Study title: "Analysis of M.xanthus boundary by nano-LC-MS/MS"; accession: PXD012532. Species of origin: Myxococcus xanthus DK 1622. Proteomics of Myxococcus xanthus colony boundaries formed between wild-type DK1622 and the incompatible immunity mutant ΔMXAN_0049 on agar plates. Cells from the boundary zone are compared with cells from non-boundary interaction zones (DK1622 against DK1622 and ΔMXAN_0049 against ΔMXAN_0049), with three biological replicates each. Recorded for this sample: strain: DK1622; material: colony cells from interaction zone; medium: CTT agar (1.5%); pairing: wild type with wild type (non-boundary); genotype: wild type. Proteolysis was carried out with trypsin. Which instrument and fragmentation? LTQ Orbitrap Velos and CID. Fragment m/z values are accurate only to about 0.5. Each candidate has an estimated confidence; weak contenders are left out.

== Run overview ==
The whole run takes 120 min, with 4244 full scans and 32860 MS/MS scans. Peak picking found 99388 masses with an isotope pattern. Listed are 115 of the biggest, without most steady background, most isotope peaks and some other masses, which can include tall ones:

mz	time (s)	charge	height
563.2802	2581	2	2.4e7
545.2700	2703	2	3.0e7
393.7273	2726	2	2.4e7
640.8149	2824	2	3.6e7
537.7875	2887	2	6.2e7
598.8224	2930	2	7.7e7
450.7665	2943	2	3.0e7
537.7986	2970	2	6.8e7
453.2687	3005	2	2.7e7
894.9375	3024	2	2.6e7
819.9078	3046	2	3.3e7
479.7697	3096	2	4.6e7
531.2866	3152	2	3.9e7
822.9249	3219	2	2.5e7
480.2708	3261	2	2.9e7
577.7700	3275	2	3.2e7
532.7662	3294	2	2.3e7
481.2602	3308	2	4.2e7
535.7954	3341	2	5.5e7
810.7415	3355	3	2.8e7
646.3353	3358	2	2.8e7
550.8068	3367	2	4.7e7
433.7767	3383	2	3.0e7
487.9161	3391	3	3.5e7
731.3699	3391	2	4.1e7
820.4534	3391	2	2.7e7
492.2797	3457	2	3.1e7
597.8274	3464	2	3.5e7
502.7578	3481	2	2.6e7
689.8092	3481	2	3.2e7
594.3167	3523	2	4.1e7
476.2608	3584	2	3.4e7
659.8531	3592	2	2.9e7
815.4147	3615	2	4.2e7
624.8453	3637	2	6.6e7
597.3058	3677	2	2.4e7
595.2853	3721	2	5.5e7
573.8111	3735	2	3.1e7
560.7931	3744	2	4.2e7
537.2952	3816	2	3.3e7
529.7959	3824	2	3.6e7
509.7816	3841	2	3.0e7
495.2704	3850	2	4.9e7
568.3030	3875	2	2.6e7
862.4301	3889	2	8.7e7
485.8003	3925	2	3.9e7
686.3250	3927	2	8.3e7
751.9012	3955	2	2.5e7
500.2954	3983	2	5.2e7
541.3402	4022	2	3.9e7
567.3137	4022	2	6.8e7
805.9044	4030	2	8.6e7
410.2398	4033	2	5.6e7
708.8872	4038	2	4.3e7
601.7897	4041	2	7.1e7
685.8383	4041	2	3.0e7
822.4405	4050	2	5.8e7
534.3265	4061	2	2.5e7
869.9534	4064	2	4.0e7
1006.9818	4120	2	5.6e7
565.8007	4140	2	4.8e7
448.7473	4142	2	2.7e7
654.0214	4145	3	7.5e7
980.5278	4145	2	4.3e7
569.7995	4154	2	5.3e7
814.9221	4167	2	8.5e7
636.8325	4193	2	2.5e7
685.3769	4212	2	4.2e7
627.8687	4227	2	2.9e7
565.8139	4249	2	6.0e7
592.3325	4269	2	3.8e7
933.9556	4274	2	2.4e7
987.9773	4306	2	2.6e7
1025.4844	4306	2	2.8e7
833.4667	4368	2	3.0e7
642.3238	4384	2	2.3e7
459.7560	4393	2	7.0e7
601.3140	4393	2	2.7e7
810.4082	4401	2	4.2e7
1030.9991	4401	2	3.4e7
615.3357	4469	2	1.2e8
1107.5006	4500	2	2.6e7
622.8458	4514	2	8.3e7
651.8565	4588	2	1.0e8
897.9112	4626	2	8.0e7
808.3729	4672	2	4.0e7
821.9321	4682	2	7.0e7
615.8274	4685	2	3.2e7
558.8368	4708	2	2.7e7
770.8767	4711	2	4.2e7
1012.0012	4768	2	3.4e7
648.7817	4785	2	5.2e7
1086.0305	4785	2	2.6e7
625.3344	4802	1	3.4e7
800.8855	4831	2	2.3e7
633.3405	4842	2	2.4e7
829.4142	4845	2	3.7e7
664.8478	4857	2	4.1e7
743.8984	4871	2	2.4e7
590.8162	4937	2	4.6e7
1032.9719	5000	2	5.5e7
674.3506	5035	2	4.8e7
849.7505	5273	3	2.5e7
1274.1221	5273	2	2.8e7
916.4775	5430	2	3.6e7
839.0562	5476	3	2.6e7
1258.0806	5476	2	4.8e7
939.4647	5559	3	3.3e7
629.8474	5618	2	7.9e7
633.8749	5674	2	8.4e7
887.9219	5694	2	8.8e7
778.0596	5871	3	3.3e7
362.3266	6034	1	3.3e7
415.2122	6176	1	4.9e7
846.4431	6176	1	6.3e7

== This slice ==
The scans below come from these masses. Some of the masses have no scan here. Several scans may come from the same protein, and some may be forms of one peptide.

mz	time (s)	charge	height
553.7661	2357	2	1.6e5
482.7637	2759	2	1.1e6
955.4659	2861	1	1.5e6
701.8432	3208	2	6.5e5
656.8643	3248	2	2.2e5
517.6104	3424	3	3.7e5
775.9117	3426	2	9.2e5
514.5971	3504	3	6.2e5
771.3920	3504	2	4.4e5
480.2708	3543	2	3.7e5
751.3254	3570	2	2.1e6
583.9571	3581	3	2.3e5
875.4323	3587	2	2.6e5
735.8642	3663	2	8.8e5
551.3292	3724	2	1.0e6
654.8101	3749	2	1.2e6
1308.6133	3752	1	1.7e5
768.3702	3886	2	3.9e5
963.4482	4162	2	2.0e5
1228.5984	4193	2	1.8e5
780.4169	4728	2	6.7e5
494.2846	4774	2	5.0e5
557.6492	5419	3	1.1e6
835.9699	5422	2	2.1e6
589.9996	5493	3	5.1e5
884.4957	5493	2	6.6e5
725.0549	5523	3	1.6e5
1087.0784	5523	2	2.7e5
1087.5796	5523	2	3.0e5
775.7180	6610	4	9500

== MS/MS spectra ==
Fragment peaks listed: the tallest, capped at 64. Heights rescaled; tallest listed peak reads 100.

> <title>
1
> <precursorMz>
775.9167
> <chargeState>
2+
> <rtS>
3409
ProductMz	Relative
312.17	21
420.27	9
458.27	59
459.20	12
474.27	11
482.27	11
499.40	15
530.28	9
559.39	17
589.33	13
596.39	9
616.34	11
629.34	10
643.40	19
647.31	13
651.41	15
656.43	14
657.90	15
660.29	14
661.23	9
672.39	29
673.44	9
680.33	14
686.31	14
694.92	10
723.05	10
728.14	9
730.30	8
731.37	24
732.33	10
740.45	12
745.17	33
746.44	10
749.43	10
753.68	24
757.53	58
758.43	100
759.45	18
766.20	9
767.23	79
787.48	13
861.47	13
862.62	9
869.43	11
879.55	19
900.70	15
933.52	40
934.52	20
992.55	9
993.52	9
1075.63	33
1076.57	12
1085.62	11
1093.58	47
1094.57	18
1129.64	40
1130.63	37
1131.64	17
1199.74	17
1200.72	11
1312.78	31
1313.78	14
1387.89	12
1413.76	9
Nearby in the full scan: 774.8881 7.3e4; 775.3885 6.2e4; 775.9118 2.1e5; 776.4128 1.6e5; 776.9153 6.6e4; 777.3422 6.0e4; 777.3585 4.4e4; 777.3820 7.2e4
Ions assigned: y4 = 458.27, y5 +T = 559.39, y6 +L = 672.39, y7 +D = 787.48, y8 +I = 900.70, y10 +GQ = 1085.62, y11 +N = 1199.74, y12 +L = 1312.78, y13 +T = 1413.76, b6 = 651.41, b8 +ID = 879.55, b9 +L = 992.55, b10 +T = 1093.58, b7-H2O = 746.44, b8-H2O = 861.47, b10-H2O = 1075.63, precursor-H2O(2+) = 767.23, y4 iso1 = 459.20, y6 iso1 = 673.44, b8-H2O iso1 = 862.62, b10 iso1 = 1094.57, y11 iso1 = 1200.72, y12 iso1 = 1313.78
First choice: HTLNGQIDLTPVDK, almost certain
Protein: TonB-dependent receptor (MXAN_6911, Q1CX48)

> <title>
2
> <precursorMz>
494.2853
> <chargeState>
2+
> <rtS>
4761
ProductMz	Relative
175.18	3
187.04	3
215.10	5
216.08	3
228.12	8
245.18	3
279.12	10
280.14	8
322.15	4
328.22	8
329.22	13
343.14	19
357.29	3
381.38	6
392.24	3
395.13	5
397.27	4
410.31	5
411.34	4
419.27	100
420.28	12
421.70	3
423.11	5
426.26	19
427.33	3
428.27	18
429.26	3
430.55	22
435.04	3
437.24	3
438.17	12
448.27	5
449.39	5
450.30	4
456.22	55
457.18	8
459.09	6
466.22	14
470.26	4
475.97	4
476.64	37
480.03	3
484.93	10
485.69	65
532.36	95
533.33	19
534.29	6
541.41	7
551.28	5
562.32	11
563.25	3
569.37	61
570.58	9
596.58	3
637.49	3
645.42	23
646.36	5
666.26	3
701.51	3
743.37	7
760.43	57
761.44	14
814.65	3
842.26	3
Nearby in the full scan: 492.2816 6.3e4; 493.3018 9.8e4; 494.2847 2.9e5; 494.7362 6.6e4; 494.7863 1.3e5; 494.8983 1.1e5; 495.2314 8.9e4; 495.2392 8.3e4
Ions assigned: y1 +R = 175.18, y2 +F = 322.15, y3 +P = 419.27, y4 +L = 532.36, y5 +I = 645.42, y6 +D = 760.43, y7(2+) +V = 430.55, b3 +AGV = 228.12, b4 +D = 343.14, b5 +I = 456.22, b6 +L = 569.37, y6-NH3 = 743.37, b5-H2O = 438.17, b6-H2O = 551.28, a5 = 428.27, precursor-H2O(2+) = 485.69, y3 iso1 = 420.28, b5 iso1 = 457.18, y4 iso1 = 533.33, y5 iso1 = 646.36, y6 iso1 = 761.44
First choice: AGVDILPFR, almost certain
Protein: Transcriptional regulator, LysR family (MXAN_1402, Q1DCG4)

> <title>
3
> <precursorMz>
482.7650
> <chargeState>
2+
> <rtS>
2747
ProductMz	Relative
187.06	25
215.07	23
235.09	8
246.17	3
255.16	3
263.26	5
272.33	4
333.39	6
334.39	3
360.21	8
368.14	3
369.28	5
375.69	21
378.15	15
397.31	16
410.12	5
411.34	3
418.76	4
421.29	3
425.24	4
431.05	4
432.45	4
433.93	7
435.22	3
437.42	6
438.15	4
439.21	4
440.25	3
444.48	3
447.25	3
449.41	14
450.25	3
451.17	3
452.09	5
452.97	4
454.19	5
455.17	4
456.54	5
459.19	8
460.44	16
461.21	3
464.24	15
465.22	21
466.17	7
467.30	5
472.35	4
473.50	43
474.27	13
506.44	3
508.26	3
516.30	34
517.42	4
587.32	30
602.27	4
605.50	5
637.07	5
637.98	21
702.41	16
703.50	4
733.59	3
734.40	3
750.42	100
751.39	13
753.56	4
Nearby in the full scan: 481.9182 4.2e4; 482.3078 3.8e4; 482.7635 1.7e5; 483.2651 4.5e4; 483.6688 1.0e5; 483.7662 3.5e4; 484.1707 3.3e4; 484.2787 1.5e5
Ions assigned: y2 +AR = 246.17, y4 +VN = 459.19, y5 +G = 516.30, y6 +A = 587.32, y7 +Y = 750.42, y7(2+) = 375.69, b2 +TL = 215.07, b3 +Y = 378.15, b4 +A = 449.41, b7-NH3 = 702.41, a2 = 187.06, precursor-H2O(2+) = 473.50, b4 iso1 = 450.25, y5 iso1 = 517.42, b7-NH3 iso1 = 703.50, y7 iso1 = 751.39
First choice: TLYAGVNAR, about even; alternatively TIYAGVNAR, about even
Leucine and isoleucine cannot be told apart here.
Protein: TonB-dependent receptor (MXAN_6911, Q1CX48)

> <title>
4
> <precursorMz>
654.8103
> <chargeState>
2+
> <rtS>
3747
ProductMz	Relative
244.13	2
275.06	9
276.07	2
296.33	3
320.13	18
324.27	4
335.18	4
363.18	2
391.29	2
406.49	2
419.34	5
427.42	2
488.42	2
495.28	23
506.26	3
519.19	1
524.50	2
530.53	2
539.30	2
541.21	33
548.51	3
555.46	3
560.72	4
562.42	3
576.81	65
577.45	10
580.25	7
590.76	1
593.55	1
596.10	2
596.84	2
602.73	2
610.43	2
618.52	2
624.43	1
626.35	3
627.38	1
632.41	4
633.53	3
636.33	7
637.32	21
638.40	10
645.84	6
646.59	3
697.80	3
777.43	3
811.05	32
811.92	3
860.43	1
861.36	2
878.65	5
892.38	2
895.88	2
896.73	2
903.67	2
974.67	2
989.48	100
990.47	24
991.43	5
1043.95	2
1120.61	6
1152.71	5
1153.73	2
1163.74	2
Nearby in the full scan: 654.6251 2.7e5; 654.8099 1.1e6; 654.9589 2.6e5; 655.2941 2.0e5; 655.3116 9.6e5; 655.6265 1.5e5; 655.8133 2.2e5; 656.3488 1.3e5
Ions assigned: y3 +GMK = 335.18, y7 = 777.43, y8 +D = 892.38, y9 +P = 989.48, y9(2+) = 495.28, y10 +Y = 1152.71, y10(2+) = 576.81, y11(2+) +V = 626.35, b3 +GVY = 320.13, precursor-H2O(2+) = 645.84, y9 iso1 = 990.47, y10 iso1 = 1153.73
First choice: GVYPDEEIAGMK, almost certain
Protein: Uncharacterized protein (MXAN_5162, Q1D208)

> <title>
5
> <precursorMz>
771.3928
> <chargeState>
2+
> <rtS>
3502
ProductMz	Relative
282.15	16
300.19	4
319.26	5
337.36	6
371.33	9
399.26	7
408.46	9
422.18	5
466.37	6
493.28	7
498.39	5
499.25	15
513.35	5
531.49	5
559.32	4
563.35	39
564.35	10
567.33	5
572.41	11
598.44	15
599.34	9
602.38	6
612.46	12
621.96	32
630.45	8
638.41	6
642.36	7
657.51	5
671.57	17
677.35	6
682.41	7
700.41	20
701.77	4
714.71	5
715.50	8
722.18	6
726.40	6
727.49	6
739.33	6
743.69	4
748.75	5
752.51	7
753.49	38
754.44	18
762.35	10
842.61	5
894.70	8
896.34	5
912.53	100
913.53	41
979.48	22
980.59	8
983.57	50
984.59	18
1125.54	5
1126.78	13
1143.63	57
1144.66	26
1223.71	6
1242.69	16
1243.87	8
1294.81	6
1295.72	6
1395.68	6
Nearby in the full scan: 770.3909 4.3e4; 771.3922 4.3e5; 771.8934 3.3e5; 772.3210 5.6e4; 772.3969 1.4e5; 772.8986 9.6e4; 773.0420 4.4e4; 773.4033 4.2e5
Ions assigned: y3 +ATK = 319.26, y4 +F = 466.37, y5 +P = 563.35, y6 +H = 700.41, y7(2+) +D = 408.46, y8 +P = 912.53, y9 +A = 983.57, y10 +C(+57.02) = 1143.63, y10(2+) = 572.41, y11 +V = 1242.69, y11(2+) = 621.96, y12(2+) +V = 671.57, b3 +LSV = 300.19, b5 +VC(+57.02) = 559.32, b6 +A = 630.45, b8 +PD = 842.61, b9 +H = 979.48, b11 +PF = 1223.71, b12 +A = 1294.81, b13 +T = 1395.68, y6-H2O = 682.41, y10-H2O = 1125.54, b3-H2O = 282.15, a4 = 371.33, a5 = 531.49, a6 = 602.38, b6-H2O or b11(2+) = 612.46, precursor-H2O(2+) = 762.35, y5 iso1 = 564.35, y8 iso1 = 913.53, b9 iso1 = 980.59, y9 iso1 = 984.59, y10 iso1 = 1144.66, y11 iso1 = 1243.87
First choice: LSVVC(+57.02)APDHPFATK, almost certain
Protein: Transcriptional regulator, LysR family (MXAN_1402, Q1DCG4)

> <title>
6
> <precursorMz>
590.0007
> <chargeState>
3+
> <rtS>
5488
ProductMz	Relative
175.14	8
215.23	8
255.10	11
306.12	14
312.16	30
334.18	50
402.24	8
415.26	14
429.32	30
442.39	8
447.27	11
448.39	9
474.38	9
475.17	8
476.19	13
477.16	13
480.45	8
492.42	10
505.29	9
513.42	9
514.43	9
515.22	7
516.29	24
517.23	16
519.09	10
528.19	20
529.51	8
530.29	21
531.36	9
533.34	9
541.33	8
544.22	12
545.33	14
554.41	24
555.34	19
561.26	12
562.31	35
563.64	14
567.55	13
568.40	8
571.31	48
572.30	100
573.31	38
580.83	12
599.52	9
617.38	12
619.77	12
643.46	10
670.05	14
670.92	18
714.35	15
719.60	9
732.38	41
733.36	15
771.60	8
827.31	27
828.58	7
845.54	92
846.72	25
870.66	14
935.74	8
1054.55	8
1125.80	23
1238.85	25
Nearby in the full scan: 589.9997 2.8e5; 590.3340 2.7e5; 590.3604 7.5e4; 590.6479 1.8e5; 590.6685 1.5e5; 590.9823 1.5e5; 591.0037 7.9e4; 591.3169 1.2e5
Ions assigned: y4 = 429.32, y4(2+) = 215.23, y5 +T = 530.29, y6 +I = 643.46, y7 +A = 714.35, y15(2+) = 771.60, b8 = 870.66, b9(2+) +L = 492.42, b10 +A = 1054.55, b10(2+) = 528.19, b11 +A = 1125.80, b11(2+) = 563.64, b12 +I = 1238.85, b16(2+) = 827.31, b10-H2O(2+) = 519.09, b11-H2O(2+) = 554.41, y5 iso1 = 531.36
First choice: ILESAVEQLAAITGQKP, highly likely
Protein: Large ribosomal subunit protein uL5 (rplE, Q1D763)

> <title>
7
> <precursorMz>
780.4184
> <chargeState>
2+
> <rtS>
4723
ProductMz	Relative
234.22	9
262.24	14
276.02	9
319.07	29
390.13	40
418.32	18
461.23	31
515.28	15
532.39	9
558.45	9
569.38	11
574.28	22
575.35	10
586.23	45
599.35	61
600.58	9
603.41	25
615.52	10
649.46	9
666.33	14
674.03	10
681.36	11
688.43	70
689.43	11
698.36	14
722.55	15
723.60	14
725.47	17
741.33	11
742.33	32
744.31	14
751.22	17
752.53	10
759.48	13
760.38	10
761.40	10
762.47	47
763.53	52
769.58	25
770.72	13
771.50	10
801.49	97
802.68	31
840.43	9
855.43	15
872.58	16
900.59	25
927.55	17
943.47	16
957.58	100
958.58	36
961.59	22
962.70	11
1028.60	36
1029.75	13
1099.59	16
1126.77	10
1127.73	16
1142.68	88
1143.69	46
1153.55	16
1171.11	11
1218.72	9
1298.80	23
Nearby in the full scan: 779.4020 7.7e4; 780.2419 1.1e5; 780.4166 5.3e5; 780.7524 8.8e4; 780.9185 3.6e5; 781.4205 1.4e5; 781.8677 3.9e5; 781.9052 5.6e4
Ions assigned: y3 +NTR = 390.13, y4 +A = 461.23, y5 +L = 574.28, y6 +N = 688.43, y7 +L = 801.49, y8 +V = 900.59, y9 +G = 957.58, y10 +A = 1028.60, y11 +N = 1142.68, y13 +GV = 1298.80, b2 +NF = 262.24, b3 +G = 319.07, b4 +V = 418.32, b5 +N = 532.39, b6 +A = 603.41, b8 +GV = 759.48, b9 +L = 872.58, b11 +NL = 1099.59, b5-NH3 = 515.28, b6-NH3 = 586.23, b8-H2O = 741.33, b9-NH3 = 855.43, b12-NH3 = 1153.55, a2 = 234.22, y6 iso1 = 689.43, y7 iso1 = 802.68, y9 iso1 = 958.58, y10 iso1 = 1029.75, y11 iso1 = 1143.69
First choice: NFGVNAGVLNLANTR, about even; alternatively NFGVNAGVLNIANTR, about even
Leucine and isoleucine cannot be told apart here.
Protein: TonB-dependent receptor (MXAN_6911, Q1CX48)

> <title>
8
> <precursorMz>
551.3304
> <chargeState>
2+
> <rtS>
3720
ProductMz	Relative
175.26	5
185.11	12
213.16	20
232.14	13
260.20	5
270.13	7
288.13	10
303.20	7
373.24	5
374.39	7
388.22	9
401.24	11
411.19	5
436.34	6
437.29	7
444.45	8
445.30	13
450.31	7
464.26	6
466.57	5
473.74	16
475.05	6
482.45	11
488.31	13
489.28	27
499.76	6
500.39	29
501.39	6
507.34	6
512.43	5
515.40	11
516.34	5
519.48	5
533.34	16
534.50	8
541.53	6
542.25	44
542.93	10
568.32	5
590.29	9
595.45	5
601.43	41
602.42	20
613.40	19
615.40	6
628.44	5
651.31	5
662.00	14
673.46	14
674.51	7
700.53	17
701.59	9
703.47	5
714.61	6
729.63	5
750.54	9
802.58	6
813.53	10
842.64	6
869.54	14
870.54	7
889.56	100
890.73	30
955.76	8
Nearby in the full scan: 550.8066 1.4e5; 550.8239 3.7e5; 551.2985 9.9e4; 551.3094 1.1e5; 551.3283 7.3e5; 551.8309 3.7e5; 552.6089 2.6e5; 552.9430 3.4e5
Ions assigned: y2 +LK = 260.20, y3 +Q = 388.22, y4 +T = 489.28, y5 +L = 602.42, y6 +A = 673.46, y7 +E = 802.58, y8 +S = 889.56, y8(2+) = 445.30, b2 +LV = 213.16, b5 +SEA = 500.39, b6 +L = 613.40, b8 +TQ = 842.64, b4-H2O = 411.19, b6-H2O = 595.45, a2 = 185.11, a4 = 401.24, precursor-H2O(2+) = 542.25, b5 iso1 = 501.39, y6 iso1 = 674.51, y8 iso1 = 890.73
First choice: LVSEALTQLK, almost certain
Protein: IF-2 protein (MXAN_5056, Q1D2B2)

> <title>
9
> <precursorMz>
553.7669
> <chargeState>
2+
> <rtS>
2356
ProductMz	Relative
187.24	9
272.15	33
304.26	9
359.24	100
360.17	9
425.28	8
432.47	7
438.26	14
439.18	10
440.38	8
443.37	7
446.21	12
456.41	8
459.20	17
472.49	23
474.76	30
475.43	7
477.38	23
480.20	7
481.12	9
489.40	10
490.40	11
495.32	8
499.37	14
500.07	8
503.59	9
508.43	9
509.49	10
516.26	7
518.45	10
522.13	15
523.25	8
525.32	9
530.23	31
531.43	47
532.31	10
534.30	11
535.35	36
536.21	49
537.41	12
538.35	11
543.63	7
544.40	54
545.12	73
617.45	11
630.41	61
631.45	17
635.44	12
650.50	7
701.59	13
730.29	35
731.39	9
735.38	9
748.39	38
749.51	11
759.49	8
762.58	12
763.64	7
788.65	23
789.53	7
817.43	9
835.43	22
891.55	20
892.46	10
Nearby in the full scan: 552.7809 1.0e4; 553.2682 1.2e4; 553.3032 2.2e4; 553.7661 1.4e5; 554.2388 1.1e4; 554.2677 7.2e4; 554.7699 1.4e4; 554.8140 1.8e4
Ions assigned: y2 +PR = 272.15, y3 +S = 359.24, y4 +L = 472.49, y6 +AS = 630.41, y7 +A = 701.59, y8 +S = 788.65, y9(2+) +C(+57.02) = 474.76, b5 = 477.38, b7 +AS = 635.44, b8 +L = 748.39, b9 +S = 835.43, b5-H2O = 459.20, b6-H2O = 530.23, b7-H2O = 617.45, b9-H2O = 817.43, precursor-H2O(2+) = 545.12, y3 iso1 = 360.17, y6 iso1 = 631.45, b8 iso1 = 749.51, y8 iso1 = 789.53
First choice: GTC(+57.02)SAASLSPR, almost certain
Protein: Uncharacterized protein (MXAN_5162, Q1D208)

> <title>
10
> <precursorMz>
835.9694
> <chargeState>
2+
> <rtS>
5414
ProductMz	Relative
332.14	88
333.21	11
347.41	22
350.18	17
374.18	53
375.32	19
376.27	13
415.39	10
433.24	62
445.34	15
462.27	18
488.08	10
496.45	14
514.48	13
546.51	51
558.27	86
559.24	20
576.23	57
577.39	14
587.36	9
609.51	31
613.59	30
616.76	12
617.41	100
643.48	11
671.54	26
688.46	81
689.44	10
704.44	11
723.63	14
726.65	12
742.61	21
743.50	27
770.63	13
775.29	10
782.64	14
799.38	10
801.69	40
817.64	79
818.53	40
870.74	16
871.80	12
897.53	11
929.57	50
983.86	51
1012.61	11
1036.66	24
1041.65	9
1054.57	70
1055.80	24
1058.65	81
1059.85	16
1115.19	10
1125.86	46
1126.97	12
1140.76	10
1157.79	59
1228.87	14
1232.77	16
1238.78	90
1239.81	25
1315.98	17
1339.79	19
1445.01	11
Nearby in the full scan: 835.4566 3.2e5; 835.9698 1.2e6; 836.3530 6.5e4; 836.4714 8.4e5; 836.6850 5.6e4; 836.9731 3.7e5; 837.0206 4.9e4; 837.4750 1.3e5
Compared with scan 6, the neutral mass is about 97.06 Da lighter. Shared peaks include scan 6's b10, b11 and b12. Shifted by that mass: that scan's y4 to 332.14 (y3 here), y5 to 433.24 (y4 here), y6 to 546.51 (y5 here), y7 to 617.41 (y6 here).
Ions assigned: y3 +GQK = 332.14, y4 +T = 433.24, y5 +I = 546.51, y6 +A = 617.41, y7 +A = 688.46, y8 +L = 801.69, y9 +Q = 929.57, y10 +E = 1058.65, y11 +V = 1157.79, y12 +A = 1228.87, y13 +S = 1315.98, y14 +E = 1445.01, b5 = 514.48, b6 +V = 613.59, b7 +E = 742.61, b10 +QLA = 1054.57, b11 +A = 1125.86, b12 +I = 1238.78, b13 +T = 1339.79, y7-NH3 = 671.54, y10-NH3 = 1041.65, y11-NH3 = 1140.76, b5-H2O = 496.45, b10-H2O = 1036.66, a4 or y4-H2O = 415.39, y7 iso1 = 689.44, b11 iso1 = 1126.97, b12 iso1 = 1239.81
First choice: ILESAVEQLAAITGQK, almost certain
Protein: Large ribosomal subunit protein uL5 (rplE, Q1D763)

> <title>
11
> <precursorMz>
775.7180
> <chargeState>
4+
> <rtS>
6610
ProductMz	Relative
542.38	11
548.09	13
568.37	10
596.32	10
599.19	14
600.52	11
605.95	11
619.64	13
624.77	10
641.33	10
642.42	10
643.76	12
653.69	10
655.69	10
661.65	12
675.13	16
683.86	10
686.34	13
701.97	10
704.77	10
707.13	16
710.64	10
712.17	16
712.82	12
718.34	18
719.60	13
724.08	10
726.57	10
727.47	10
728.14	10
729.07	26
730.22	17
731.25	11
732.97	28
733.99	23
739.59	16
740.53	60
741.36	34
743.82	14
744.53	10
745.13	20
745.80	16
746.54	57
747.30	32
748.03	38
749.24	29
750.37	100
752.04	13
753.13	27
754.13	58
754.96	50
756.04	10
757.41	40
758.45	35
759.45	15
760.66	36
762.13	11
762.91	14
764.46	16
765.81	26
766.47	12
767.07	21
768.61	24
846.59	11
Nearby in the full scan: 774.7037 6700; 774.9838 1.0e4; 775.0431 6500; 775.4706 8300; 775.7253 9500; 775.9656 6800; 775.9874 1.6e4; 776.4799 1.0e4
Ions assigned: none made
First choice: unassigned

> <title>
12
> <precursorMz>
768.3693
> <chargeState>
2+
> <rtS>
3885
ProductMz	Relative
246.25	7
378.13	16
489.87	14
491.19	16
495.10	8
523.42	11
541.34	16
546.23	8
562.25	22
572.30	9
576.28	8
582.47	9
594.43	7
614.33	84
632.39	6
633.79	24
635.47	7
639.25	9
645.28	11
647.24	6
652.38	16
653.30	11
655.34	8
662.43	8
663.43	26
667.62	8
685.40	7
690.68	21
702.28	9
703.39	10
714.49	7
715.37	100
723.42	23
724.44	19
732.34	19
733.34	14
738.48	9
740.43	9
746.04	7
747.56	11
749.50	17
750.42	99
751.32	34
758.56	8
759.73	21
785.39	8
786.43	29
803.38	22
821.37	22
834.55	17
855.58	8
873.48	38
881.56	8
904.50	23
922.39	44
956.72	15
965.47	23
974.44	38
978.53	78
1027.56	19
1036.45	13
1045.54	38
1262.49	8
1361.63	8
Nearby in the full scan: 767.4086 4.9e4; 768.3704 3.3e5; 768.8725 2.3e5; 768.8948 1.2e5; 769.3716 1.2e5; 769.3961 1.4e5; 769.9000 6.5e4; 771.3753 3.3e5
Ions assigned: y5 = 614.33, y6 +T = 715.37, y7 +A = 786.43, y8 +S = 873.48, y9 +T = 974.44, y10 +A = 1045.54, y10(2+) = 523.42, b3 +DFD = 378.13, b4 +I = 491.19, b5 +A = 562.25, b6 +T = 663.43, b7 +S = 750.42, b8 +A = 821.37, b9 +T = 922.39, b12 +PNE = 1262.49, b13 +V = 1361.63, y10-H2O = 1027.56, b6-H2O = 645.28, b7-H2O = 732.34, b8-H2O = 803.38, b9-H2O = 904.50, a6 = 635.47, b7 iso1 = 751.32
First choice: DFDIATSATPNEVR, almost certain
Protein: Poly(A) polymerase I (pcnB, Q1D9A9)

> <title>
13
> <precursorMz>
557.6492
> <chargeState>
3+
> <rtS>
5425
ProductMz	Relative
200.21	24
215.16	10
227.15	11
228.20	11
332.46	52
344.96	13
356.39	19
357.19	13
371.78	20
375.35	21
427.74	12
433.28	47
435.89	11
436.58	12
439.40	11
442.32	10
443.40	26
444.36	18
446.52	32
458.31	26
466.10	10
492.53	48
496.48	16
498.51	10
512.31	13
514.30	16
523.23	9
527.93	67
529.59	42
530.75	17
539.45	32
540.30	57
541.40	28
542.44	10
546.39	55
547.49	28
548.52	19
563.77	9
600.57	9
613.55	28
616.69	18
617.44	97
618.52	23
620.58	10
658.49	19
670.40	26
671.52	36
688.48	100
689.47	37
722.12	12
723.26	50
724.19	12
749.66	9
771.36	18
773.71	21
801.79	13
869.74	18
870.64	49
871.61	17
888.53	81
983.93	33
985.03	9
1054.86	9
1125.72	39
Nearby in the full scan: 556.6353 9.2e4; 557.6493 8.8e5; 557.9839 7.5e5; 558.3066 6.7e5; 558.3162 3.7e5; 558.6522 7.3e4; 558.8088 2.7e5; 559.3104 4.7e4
Same neutral mass as scan 10, in a different charge state and at about the same time. The peaks in common include scan 10's b10, b11, y3, y4, y5, y6, y7 and y8.
Ions assigned: y3 +GQK = 332.46, y4 +T = 433.28, y5 +I = 546.39, y6 +A = 617.44, y7 +A = 688.48, y7(2+) = 344.96, y8 +L = 801.79, y13(2+) = 658.49, y14(2+) +E = 723.26, b2 +IL = 227.15, b3 +E = 356.39, b4 +S = 443.40, b5 +A = 514.30, b6 +V = 613.55, b8 +EQ = 870.64, b8(2+) = 435.89, b9(2+) +L = 492.53, b10 +A = 1054.86, b10(2+) = 527.93, b11 +A = 1125.72, b11(2+) = 563.77, b5-H2O = 496.48, b13(2+) or y7-H2O = 670.40, y6 iso1 = 618.52, y7 iso1 = 689.47, b8 iso1 = 871.61
First choice: ILESAVEQLAAITGQK, almost certain
Protein: Large ribosomal subunit protein uL5 (rplE, Q1D763)

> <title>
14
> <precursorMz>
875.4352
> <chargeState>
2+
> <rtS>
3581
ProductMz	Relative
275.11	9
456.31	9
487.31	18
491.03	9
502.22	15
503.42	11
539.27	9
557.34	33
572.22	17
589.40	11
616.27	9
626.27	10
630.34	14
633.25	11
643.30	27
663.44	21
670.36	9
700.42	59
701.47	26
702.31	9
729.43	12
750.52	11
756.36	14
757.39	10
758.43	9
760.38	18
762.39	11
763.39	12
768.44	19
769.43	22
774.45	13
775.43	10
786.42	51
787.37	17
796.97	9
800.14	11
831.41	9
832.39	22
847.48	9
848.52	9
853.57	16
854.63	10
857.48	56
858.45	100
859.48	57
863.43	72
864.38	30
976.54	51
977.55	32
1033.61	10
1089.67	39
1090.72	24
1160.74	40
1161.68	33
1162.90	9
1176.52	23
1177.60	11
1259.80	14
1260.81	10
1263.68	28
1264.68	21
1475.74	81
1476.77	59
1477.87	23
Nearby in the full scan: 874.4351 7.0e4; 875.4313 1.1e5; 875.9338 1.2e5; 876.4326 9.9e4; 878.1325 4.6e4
Ions assigned: y2 +QK = 275.11, y4 +PD = 487.31, y6 +GR = 700.42, y7 +Y = 863.43, y8 +L = 976.54, y9 +L = 1089.67, y10 +A = 1160.74, y11 +V = 1259.80, y11(2+) = 630.34, b8 = 774.45, b12 = 1263.68, b14 +PD = 1475.74, y5-NH3 = 626.27, b6-H2O = 572.22, b8-H2O = 756.36, a7 = 633.25, b7-H2O or y5 = 643.30, y6 iso1 = 701.47, y7 iso1 = 864.38, y8 iso1 = 977.55, y9 iso1 = 1090.72, y10 iso1 = 1161.68, y11 iso1 = 1260.81, b12 iso1 = 1264.68, b14 iso1 = 1476.77
First choice: SAGC(+57.02)DVALLYGRPDQK, almost certain
Protein: NYN domain-containing protein (MXAN_6701, Q1CXQ5)

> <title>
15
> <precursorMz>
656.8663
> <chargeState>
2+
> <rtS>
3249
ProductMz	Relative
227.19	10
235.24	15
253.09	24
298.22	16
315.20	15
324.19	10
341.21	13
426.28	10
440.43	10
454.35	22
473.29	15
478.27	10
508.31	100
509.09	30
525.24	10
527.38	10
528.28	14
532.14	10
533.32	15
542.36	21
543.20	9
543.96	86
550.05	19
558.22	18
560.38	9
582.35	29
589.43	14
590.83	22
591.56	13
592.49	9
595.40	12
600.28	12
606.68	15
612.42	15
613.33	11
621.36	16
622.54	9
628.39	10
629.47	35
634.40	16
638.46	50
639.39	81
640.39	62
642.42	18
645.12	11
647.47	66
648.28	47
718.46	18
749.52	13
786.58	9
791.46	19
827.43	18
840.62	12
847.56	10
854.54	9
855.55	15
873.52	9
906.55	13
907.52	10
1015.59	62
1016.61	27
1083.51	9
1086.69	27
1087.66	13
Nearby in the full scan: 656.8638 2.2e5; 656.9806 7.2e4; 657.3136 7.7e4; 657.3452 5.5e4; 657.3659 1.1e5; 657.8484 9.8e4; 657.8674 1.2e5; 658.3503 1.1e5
Ions assigned: y4 = 473.29, y5 +S = 560.38, y6 +S = 647.47, y7 +A = 718.46, y8 +E = 847.56, y10 +PA = 1015.59, y10(2+) = 508.31, y11 +A = 1086.69, y11(2+) = 543.96, b2 +LI = 227.19, b3 +A = 298.22, b6 +PAE = 595.40, b9 +ASS = 840.62, y3-H2O = 341.21, y5-H2O = 542.36, y5-H2O iso1 = 543.20, y10 iso1 = 1016.61, y11 iso1 = 1087.66
First choice: LIAPAEASSNLAR, almost certain
Protein: Glutamyl-tRNA(Gln) amidotransferase subunit A (gatA, Q1DCA3)

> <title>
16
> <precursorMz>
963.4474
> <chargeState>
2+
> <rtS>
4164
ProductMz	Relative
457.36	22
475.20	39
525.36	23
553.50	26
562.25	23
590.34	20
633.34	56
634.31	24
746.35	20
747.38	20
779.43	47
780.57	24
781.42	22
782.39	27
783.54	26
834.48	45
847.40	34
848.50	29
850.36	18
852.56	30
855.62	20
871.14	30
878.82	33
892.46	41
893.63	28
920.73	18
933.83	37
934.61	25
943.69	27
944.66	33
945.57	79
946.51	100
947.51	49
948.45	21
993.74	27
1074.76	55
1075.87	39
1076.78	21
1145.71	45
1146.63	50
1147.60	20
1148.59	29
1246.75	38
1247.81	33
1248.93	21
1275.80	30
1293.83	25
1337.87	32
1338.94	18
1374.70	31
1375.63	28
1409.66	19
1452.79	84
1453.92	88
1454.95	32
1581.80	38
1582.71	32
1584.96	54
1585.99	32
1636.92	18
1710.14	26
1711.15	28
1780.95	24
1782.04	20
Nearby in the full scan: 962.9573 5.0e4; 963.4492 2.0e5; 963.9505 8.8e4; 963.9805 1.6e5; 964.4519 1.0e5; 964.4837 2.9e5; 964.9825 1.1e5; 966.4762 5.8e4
Ions assigned: y5 = 562.25, y6 +A = 633.34, y7 +L = 746.35, y8 +T = 847.40, y10 +LN = 1074.76, y11 +A = 1145.71, y12 +T = 1246.75, y13 +Y = 1409.66, y16(2+) +AC(+57.02)D = 878.82, b7 = 781.42, b8 +A = 852.56, b12 = 1293.83, b8-H2O = 834.48, y6 iso1 = 634.31, y10 iso1 = 1075.87, y12 iso1 = 1247.81
First choice: AVAC(+57.02)DYTALNTLADENGK, almost certain
Protein: Uncharacterized protein (MXAN_5162, Q1D208)

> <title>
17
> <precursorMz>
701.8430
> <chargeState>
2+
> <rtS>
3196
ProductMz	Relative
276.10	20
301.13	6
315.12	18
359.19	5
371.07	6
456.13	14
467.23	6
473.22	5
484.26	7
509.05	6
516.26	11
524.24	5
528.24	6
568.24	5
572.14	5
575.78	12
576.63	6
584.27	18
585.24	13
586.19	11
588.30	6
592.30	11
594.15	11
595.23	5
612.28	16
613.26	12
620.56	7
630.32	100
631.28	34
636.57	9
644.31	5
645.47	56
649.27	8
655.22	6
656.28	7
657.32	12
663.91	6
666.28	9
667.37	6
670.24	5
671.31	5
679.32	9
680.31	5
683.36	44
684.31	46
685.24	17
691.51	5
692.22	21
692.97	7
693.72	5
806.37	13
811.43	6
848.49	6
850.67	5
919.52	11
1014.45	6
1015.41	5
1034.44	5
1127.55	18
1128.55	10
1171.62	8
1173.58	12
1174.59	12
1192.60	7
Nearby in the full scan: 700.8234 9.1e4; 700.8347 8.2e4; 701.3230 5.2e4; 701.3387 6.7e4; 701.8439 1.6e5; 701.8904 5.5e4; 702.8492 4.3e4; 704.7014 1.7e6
Ions assigned: y2 +TR = 276.10, y5 +NSD = 592.30, y7 +VD = 806.37, y8 +I = 919.52, y9 +D = 1034.44, y10(2+) +T = 568.24, y11 +G = 1192.60, y12(2+) +P = 645.47, b5 = 484.26, b8 +IVD = 811.43, b11 +NSD = 1127.55, y11-H2O = 1174.59, b5-NH3 = 467.23, precursor-H2O(2+) = 692.97, b11 iso1 = 1128.55
First choice: IPGTDIVDNSDTR, almost certain
Protein: Lipoprotein (MXAN_2525, Q1D9C9)

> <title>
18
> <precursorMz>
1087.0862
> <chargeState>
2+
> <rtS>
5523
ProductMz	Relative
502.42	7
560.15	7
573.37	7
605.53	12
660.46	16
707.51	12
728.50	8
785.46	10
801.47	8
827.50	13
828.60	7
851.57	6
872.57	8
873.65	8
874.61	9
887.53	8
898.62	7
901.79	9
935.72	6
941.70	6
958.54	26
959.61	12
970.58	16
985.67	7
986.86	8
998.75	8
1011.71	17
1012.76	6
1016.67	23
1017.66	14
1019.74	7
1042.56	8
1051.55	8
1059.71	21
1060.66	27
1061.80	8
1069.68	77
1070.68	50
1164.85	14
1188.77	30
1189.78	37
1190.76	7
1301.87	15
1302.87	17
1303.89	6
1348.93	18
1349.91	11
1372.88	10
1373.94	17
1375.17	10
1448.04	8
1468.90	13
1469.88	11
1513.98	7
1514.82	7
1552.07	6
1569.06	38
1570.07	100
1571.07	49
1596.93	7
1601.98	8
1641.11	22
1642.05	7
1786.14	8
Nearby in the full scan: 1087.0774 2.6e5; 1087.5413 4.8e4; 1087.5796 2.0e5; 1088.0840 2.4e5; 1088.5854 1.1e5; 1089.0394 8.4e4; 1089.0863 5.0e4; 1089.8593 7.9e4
Ions assigned: y4 = 502.42, y5 +A = 573.37, y6 +S = 660.46, y8 +DV = 874.61, y10 +GQ = 1059.71, y11 +E = 1188.77, y12 +I = 1301.87, y13 +A = 1372.88, y15 +PV = 1569.06, b6 = 605.53, b8 +PV = 801.47, b9 +A = 872.57, b15 = 1513.98, y15-NH3 = 1552.07, y17-NH3 = 1786.14, b15 iso1 = 1514.82
First choice: LADAYAPVAIEGQDVSALLTR, almost certain
Protein: IF-2 protein (MXAN_5056, Q1D2B2)

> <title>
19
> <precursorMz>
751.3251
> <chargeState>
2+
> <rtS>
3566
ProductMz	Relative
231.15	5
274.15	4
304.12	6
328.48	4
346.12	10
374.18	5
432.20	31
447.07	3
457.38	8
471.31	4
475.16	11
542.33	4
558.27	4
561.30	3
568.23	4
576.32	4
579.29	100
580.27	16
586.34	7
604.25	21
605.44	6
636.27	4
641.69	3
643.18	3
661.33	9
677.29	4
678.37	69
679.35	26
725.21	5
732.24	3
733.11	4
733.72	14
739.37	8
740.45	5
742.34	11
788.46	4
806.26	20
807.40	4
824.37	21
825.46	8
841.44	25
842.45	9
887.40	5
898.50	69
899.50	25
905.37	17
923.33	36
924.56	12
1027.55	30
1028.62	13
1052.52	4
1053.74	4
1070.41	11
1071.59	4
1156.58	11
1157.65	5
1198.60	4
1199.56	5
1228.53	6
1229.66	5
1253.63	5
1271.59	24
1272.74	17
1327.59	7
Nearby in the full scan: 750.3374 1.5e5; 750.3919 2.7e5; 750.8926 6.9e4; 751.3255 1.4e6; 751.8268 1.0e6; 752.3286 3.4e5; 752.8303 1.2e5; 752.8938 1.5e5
Ions assigned: y2 +ER = 304.12, y3 +Q = 432.20, y4 +F = 579.29, y5 +V = 678.37, y6 +Y = 841.44, y7 +G = 898.50, y8 +E = 1027.55, y9 +E = 1156.58, y10 +D = 1271.59, y10(2+) = 636.27, b2 +TE = 231.15, b3 +D = 346.12, b4 +E = 475.16, b5 +E = 604.25, b8 +GYV = 923.33, b9 +F = 1070.41, b10 +Q = 1198.60, b11 +E = 1327.59, y4-H2O = 561.30, y10-H2O = 1253.63, b5-H2O = 586.34, b6-H2O = 643.18, b7-H2O = 806.26, b8-H2O = 905.37, b9-H2O = 1052.52, a5 = 576.32, b6 or y5-NH3 = 661.33, b7 or y6-NH3 = 824.37, precursor-H2O(2+) = 742.34, y4 iso1 = 580.27, b5 iso1 = 605.44, y5 iso1 = 679.35, b7-H2O iso1 = 807.40, y6 iso1 = 842.45, y7 iso1 = 899.50, y8 iso1 = 1028.62, b9 iso1 = 1071.59, y9 iso1 = 1157.65, y10 iso1 = 1272.74
First choice: TEDEEGYVFQER, almost certain
Protein: TonB-dependent receptor (MXAN_6911, Q1CX48)

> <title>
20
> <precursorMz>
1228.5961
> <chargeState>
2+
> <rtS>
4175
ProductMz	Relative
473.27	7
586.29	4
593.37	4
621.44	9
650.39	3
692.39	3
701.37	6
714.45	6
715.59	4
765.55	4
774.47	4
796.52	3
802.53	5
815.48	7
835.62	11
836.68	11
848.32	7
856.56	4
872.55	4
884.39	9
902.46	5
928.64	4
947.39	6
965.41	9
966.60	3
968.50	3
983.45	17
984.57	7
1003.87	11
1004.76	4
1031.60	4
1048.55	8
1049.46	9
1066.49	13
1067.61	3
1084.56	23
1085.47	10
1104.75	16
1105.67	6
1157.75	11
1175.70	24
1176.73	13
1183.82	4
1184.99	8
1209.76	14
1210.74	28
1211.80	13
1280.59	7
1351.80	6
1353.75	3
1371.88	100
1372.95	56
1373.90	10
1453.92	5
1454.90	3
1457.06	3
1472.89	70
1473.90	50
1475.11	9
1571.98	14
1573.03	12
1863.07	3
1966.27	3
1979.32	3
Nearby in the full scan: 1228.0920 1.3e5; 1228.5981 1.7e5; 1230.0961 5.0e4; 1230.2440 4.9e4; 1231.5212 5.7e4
Ions assigned: y7 = 815.48, y13 = 1371.88, b15 = 1472.89, b20-NH3 = 1966.27, y9 or b20-H2O(2+) = 983.45, b11 or y10 = 1084.56, y13 iso1 = 1372.95, b15 iso1 = 1473.90
First choice: EAGLSHGAITFDGDTPADARRAAR via the M+1 peak, more likely than not
Protein: ATP-dependent helicase, DEAD/DEAH box family (MXAN_3833, Q1D5Q8), if the peptide is right

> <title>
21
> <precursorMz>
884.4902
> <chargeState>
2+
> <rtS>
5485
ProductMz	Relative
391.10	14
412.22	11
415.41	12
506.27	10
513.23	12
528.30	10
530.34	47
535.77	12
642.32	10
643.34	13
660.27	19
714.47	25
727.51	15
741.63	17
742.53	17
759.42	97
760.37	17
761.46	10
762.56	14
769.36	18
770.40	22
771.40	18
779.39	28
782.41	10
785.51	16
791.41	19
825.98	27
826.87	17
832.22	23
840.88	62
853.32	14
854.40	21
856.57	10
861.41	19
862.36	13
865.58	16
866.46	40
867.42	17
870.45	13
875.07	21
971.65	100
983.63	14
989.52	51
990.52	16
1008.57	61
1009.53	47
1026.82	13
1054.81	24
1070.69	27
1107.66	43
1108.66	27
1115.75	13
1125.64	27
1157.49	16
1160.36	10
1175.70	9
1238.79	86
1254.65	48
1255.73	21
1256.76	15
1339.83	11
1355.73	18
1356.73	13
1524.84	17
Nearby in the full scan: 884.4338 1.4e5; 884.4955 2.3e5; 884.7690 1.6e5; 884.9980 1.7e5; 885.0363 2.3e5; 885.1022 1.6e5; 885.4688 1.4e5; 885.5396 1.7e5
The same neutral mass as scan 6, in a different charge state and at about the same time. Recurring here: scan 6's b8, b11, b12, y5, y6 and y7.
Ions assigned: y5 = 530.34, y6 +I = 643.34, y7 +A = 714.47, y8 +A = 785.51, y12 = 1254.65, b7 = 742.53, b8 +Q = 870.45, b9 +L = 983.63, b11 +AA = 1125.64, b12 +I = 1238.79, b13 +T = 1339.83, b15 +GQ = 1524.84, y4-NH3 = 412.22, b11-H2O = 1107.66, y12 iso1 = 1255.73
First choice: ILESAVEQLAAITGQKP, almost certain
Protein: Large ribosomal subunit protein uL5 (rplE, Q1D763)

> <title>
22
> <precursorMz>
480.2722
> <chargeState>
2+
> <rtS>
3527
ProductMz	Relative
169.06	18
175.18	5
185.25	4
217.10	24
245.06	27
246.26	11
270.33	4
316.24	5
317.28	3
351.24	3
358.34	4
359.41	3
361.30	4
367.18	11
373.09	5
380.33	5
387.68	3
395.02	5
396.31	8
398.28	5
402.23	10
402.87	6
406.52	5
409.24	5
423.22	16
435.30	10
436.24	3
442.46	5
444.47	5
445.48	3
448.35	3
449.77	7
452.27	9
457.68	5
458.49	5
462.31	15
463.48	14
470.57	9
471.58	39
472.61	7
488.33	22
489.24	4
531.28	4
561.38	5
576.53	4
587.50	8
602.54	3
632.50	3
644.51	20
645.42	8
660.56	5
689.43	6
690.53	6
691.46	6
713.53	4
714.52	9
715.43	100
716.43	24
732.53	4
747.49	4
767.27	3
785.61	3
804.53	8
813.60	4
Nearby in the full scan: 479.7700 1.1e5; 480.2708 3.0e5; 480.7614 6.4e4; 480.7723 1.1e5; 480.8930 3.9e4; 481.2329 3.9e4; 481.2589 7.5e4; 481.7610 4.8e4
Ions assigned: y1 +R = 175.18, y3 +RA = 402.23, y5 +LS = 602.54, y6 +L = 715.43, b2 +DE = 245.06, b6 = 714.52, a2 = 217.10, precursor-H2O(2+) = 471.58, y6 iso1 = 716.43
First choice: DELLSRAR, more likely than not
Protein: ATP-dependent helicase, DEAD/DEAH box family (MXAN_3833, Q1D5Q8), if the peptide is right

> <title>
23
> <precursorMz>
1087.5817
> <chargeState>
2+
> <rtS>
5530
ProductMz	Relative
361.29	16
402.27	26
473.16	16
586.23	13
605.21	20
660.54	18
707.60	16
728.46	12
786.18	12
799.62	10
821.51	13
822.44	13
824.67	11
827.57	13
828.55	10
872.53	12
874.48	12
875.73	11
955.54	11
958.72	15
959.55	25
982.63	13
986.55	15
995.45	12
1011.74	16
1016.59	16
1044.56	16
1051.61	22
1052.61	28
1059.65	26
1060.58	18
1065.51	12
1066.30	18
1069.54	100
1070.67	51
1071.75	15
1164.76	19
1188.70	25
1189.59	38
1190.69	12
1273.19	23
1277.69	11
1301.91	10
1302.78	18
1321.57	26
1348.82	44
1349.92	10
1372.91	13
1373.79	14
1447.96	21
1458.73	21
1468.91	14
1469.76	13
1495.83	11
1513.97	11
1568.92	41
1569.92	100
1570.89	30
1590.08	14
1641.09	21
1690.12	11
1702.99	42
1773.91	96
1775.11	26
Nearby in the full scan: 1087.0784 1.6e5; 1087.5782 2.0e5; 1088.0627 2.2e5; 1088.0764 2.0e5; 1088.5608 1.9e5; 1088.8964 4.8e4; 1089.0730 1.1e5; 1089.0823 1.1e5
Ions assigned: y6 = 660.54, y8 +DV = 874.48, y10 +GQ = 1059.65, y11 +E = 1188.70, y12 +I = 1301.91, y13 +A = 1372.91, y15 +PV = 1568.92, b6 = 605.21, b9 +PVA = 872.53, b15 = 1513.97, b15-H2O = 1495.83, y10 iso1 = 1060.58, y13 iso1 = 1373.79
First choice: LADAYAPVAIEGQDVSALLTR via the M+1 peak, highly likely
Protein: IF-2 protein (MXAN_5056, Q1D2B2)

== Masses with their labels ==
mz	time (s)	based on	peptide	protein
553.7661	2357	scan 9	GTC(+57.02)SAASLSPR	Uncharacterized protein (Q1D208)
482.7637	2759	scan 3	TLYAGVNAR (I or L uncertain)	TonB-dependent receptor (Q1CX48)
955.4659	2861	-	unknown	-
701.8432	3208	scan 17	IPGTDIVDNSDTR	Lipoprotein (Q1D9C9)
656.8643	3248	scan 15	LIAPAEASSNLAR	gatA
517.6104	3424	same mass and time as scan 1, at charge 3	HTLNGQIDLTPVDK	TonB-dependent receptor (Q1CX48)
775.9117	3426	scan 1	HTLNGQIDLTPVDK	TonB-dependent receptor (Q1CX48)
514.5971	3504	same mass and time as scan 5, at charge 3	LSVVC(+57.02)APDHPFATK	Transcriptional regulator, LysR family (Q1DCG4)
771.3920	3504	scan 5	LSVVC(+57.02)APDHPFATK	Transcriptional regulator, LysR family (Q1DCG4)
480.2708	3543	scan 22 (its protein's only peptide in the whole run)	DELLSRAR (uncertain)	ATP-dependent helicase, DEAD/DEAH box family (Q1D5Q8), if the peptide is right (rests on one peptide)
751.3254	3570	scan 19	TEDEEGYVFQER	TonB-dependent receptor (Q1CX48)
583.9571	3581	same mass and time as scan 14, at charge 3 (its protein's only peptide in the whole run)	SAGC(+57.02)DVALLYGRPDQK	NYN domain-containing protein (Q1CXQ5) (rests on one peptide)
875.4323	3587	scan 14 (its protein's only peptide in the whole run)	SAGC(+57.02)DVALLYGRPDQK	NYN domain-containing protein (Q1CXQ5) (rests on one peptide)
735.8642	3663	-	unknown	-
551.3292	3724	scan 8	LVSEALTQLK	IF-2 protein (Q1D2B2)
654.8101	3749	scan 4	GVYPDEEIAGMK	Uncharacterized protein (Q1D208)
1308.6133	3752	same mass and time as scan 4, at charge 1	GVYPDEEIAGMK	Uncharacterized protein (Q1D208)
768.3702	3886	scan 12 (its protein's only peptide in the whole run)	DFDIATSATPNEVR	pcnB (rests on one peptide)
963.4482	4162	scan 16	AVAC(+57.02)DYTALNTLADENGK	Uncharacterized protein (Q1D208)
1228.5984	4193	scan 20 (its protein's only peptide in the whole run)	EAGLSHGAITFDGDTPADARRAAR via the M+1 peak (uncertain)	ATP-dependent helicase, DEAD/DEAH box family (Q1D5Q8), if the peptide is right (rests on one peptide)
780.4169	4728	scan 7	NFGVNAGVLNLANTR (I or L uncertain)	TonB-dependent receptor (Q1CX48)
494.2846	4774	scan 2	AGVDILPFR	Transcriptional regulator, LysR family (Q1DCG4)
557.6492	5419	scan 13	ILESAVEQLAAITGQK	rplE
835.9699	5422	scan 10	ILESAVEQLAAITGQK	rplE
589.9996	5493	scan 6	ILESAVEQLAAITGQKP	rplE
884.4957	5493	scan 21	ILESAVEQLAAITGQKP	rplE
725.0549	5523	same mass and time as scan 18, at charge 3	LADAYAPVAIEGQDVSALLTR	IF-2 protein (Q1D2B2)
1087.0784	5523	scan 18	LADAYAPVAIEGQDVSALLTR	IF-2 protein (Q1D2B2)
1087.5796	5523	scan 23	LADAYAPVAIEGQDVSALLTR via the M+1 peak	IF-2 protein (Q1D2B2)
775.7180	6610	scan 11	unknown	-

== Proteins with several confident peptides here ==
- Scans 1, 3, 7 and 19: 4 peptides of TonB-dependent receptor (MXAN_6911, Q1CX48). These scans cover residues 576-589, 626-652 and 655-663 of its 664 residues.
- Scans 2 and 5: 2 peptides of Transcriptional regulator, LysR family (MXAN_1402, Q1DCG4). These scans cover residues 153-161 and 165-178 of its 302 residues.
- Scans 4, 9 and 16: 3 peptides of Uncharacterized protein (MXAN_5162, Q1D208). These scans cover residues 131-141, 164-181 and 247-258 of its 283 residues.
- Scans 6, 10, 13 and 21: 2 peptides of Large ribosomal subunit protein uL5 (rplE, Q1D763). These scans cover residues 44-60 of its 174 residues.
- Scans 8, 18 and 23: 2 peptides of IF-2 protein (MXAN_5056, Q1D2B2). These scans cover residues 115-135 and 213-222 of its 317 residues.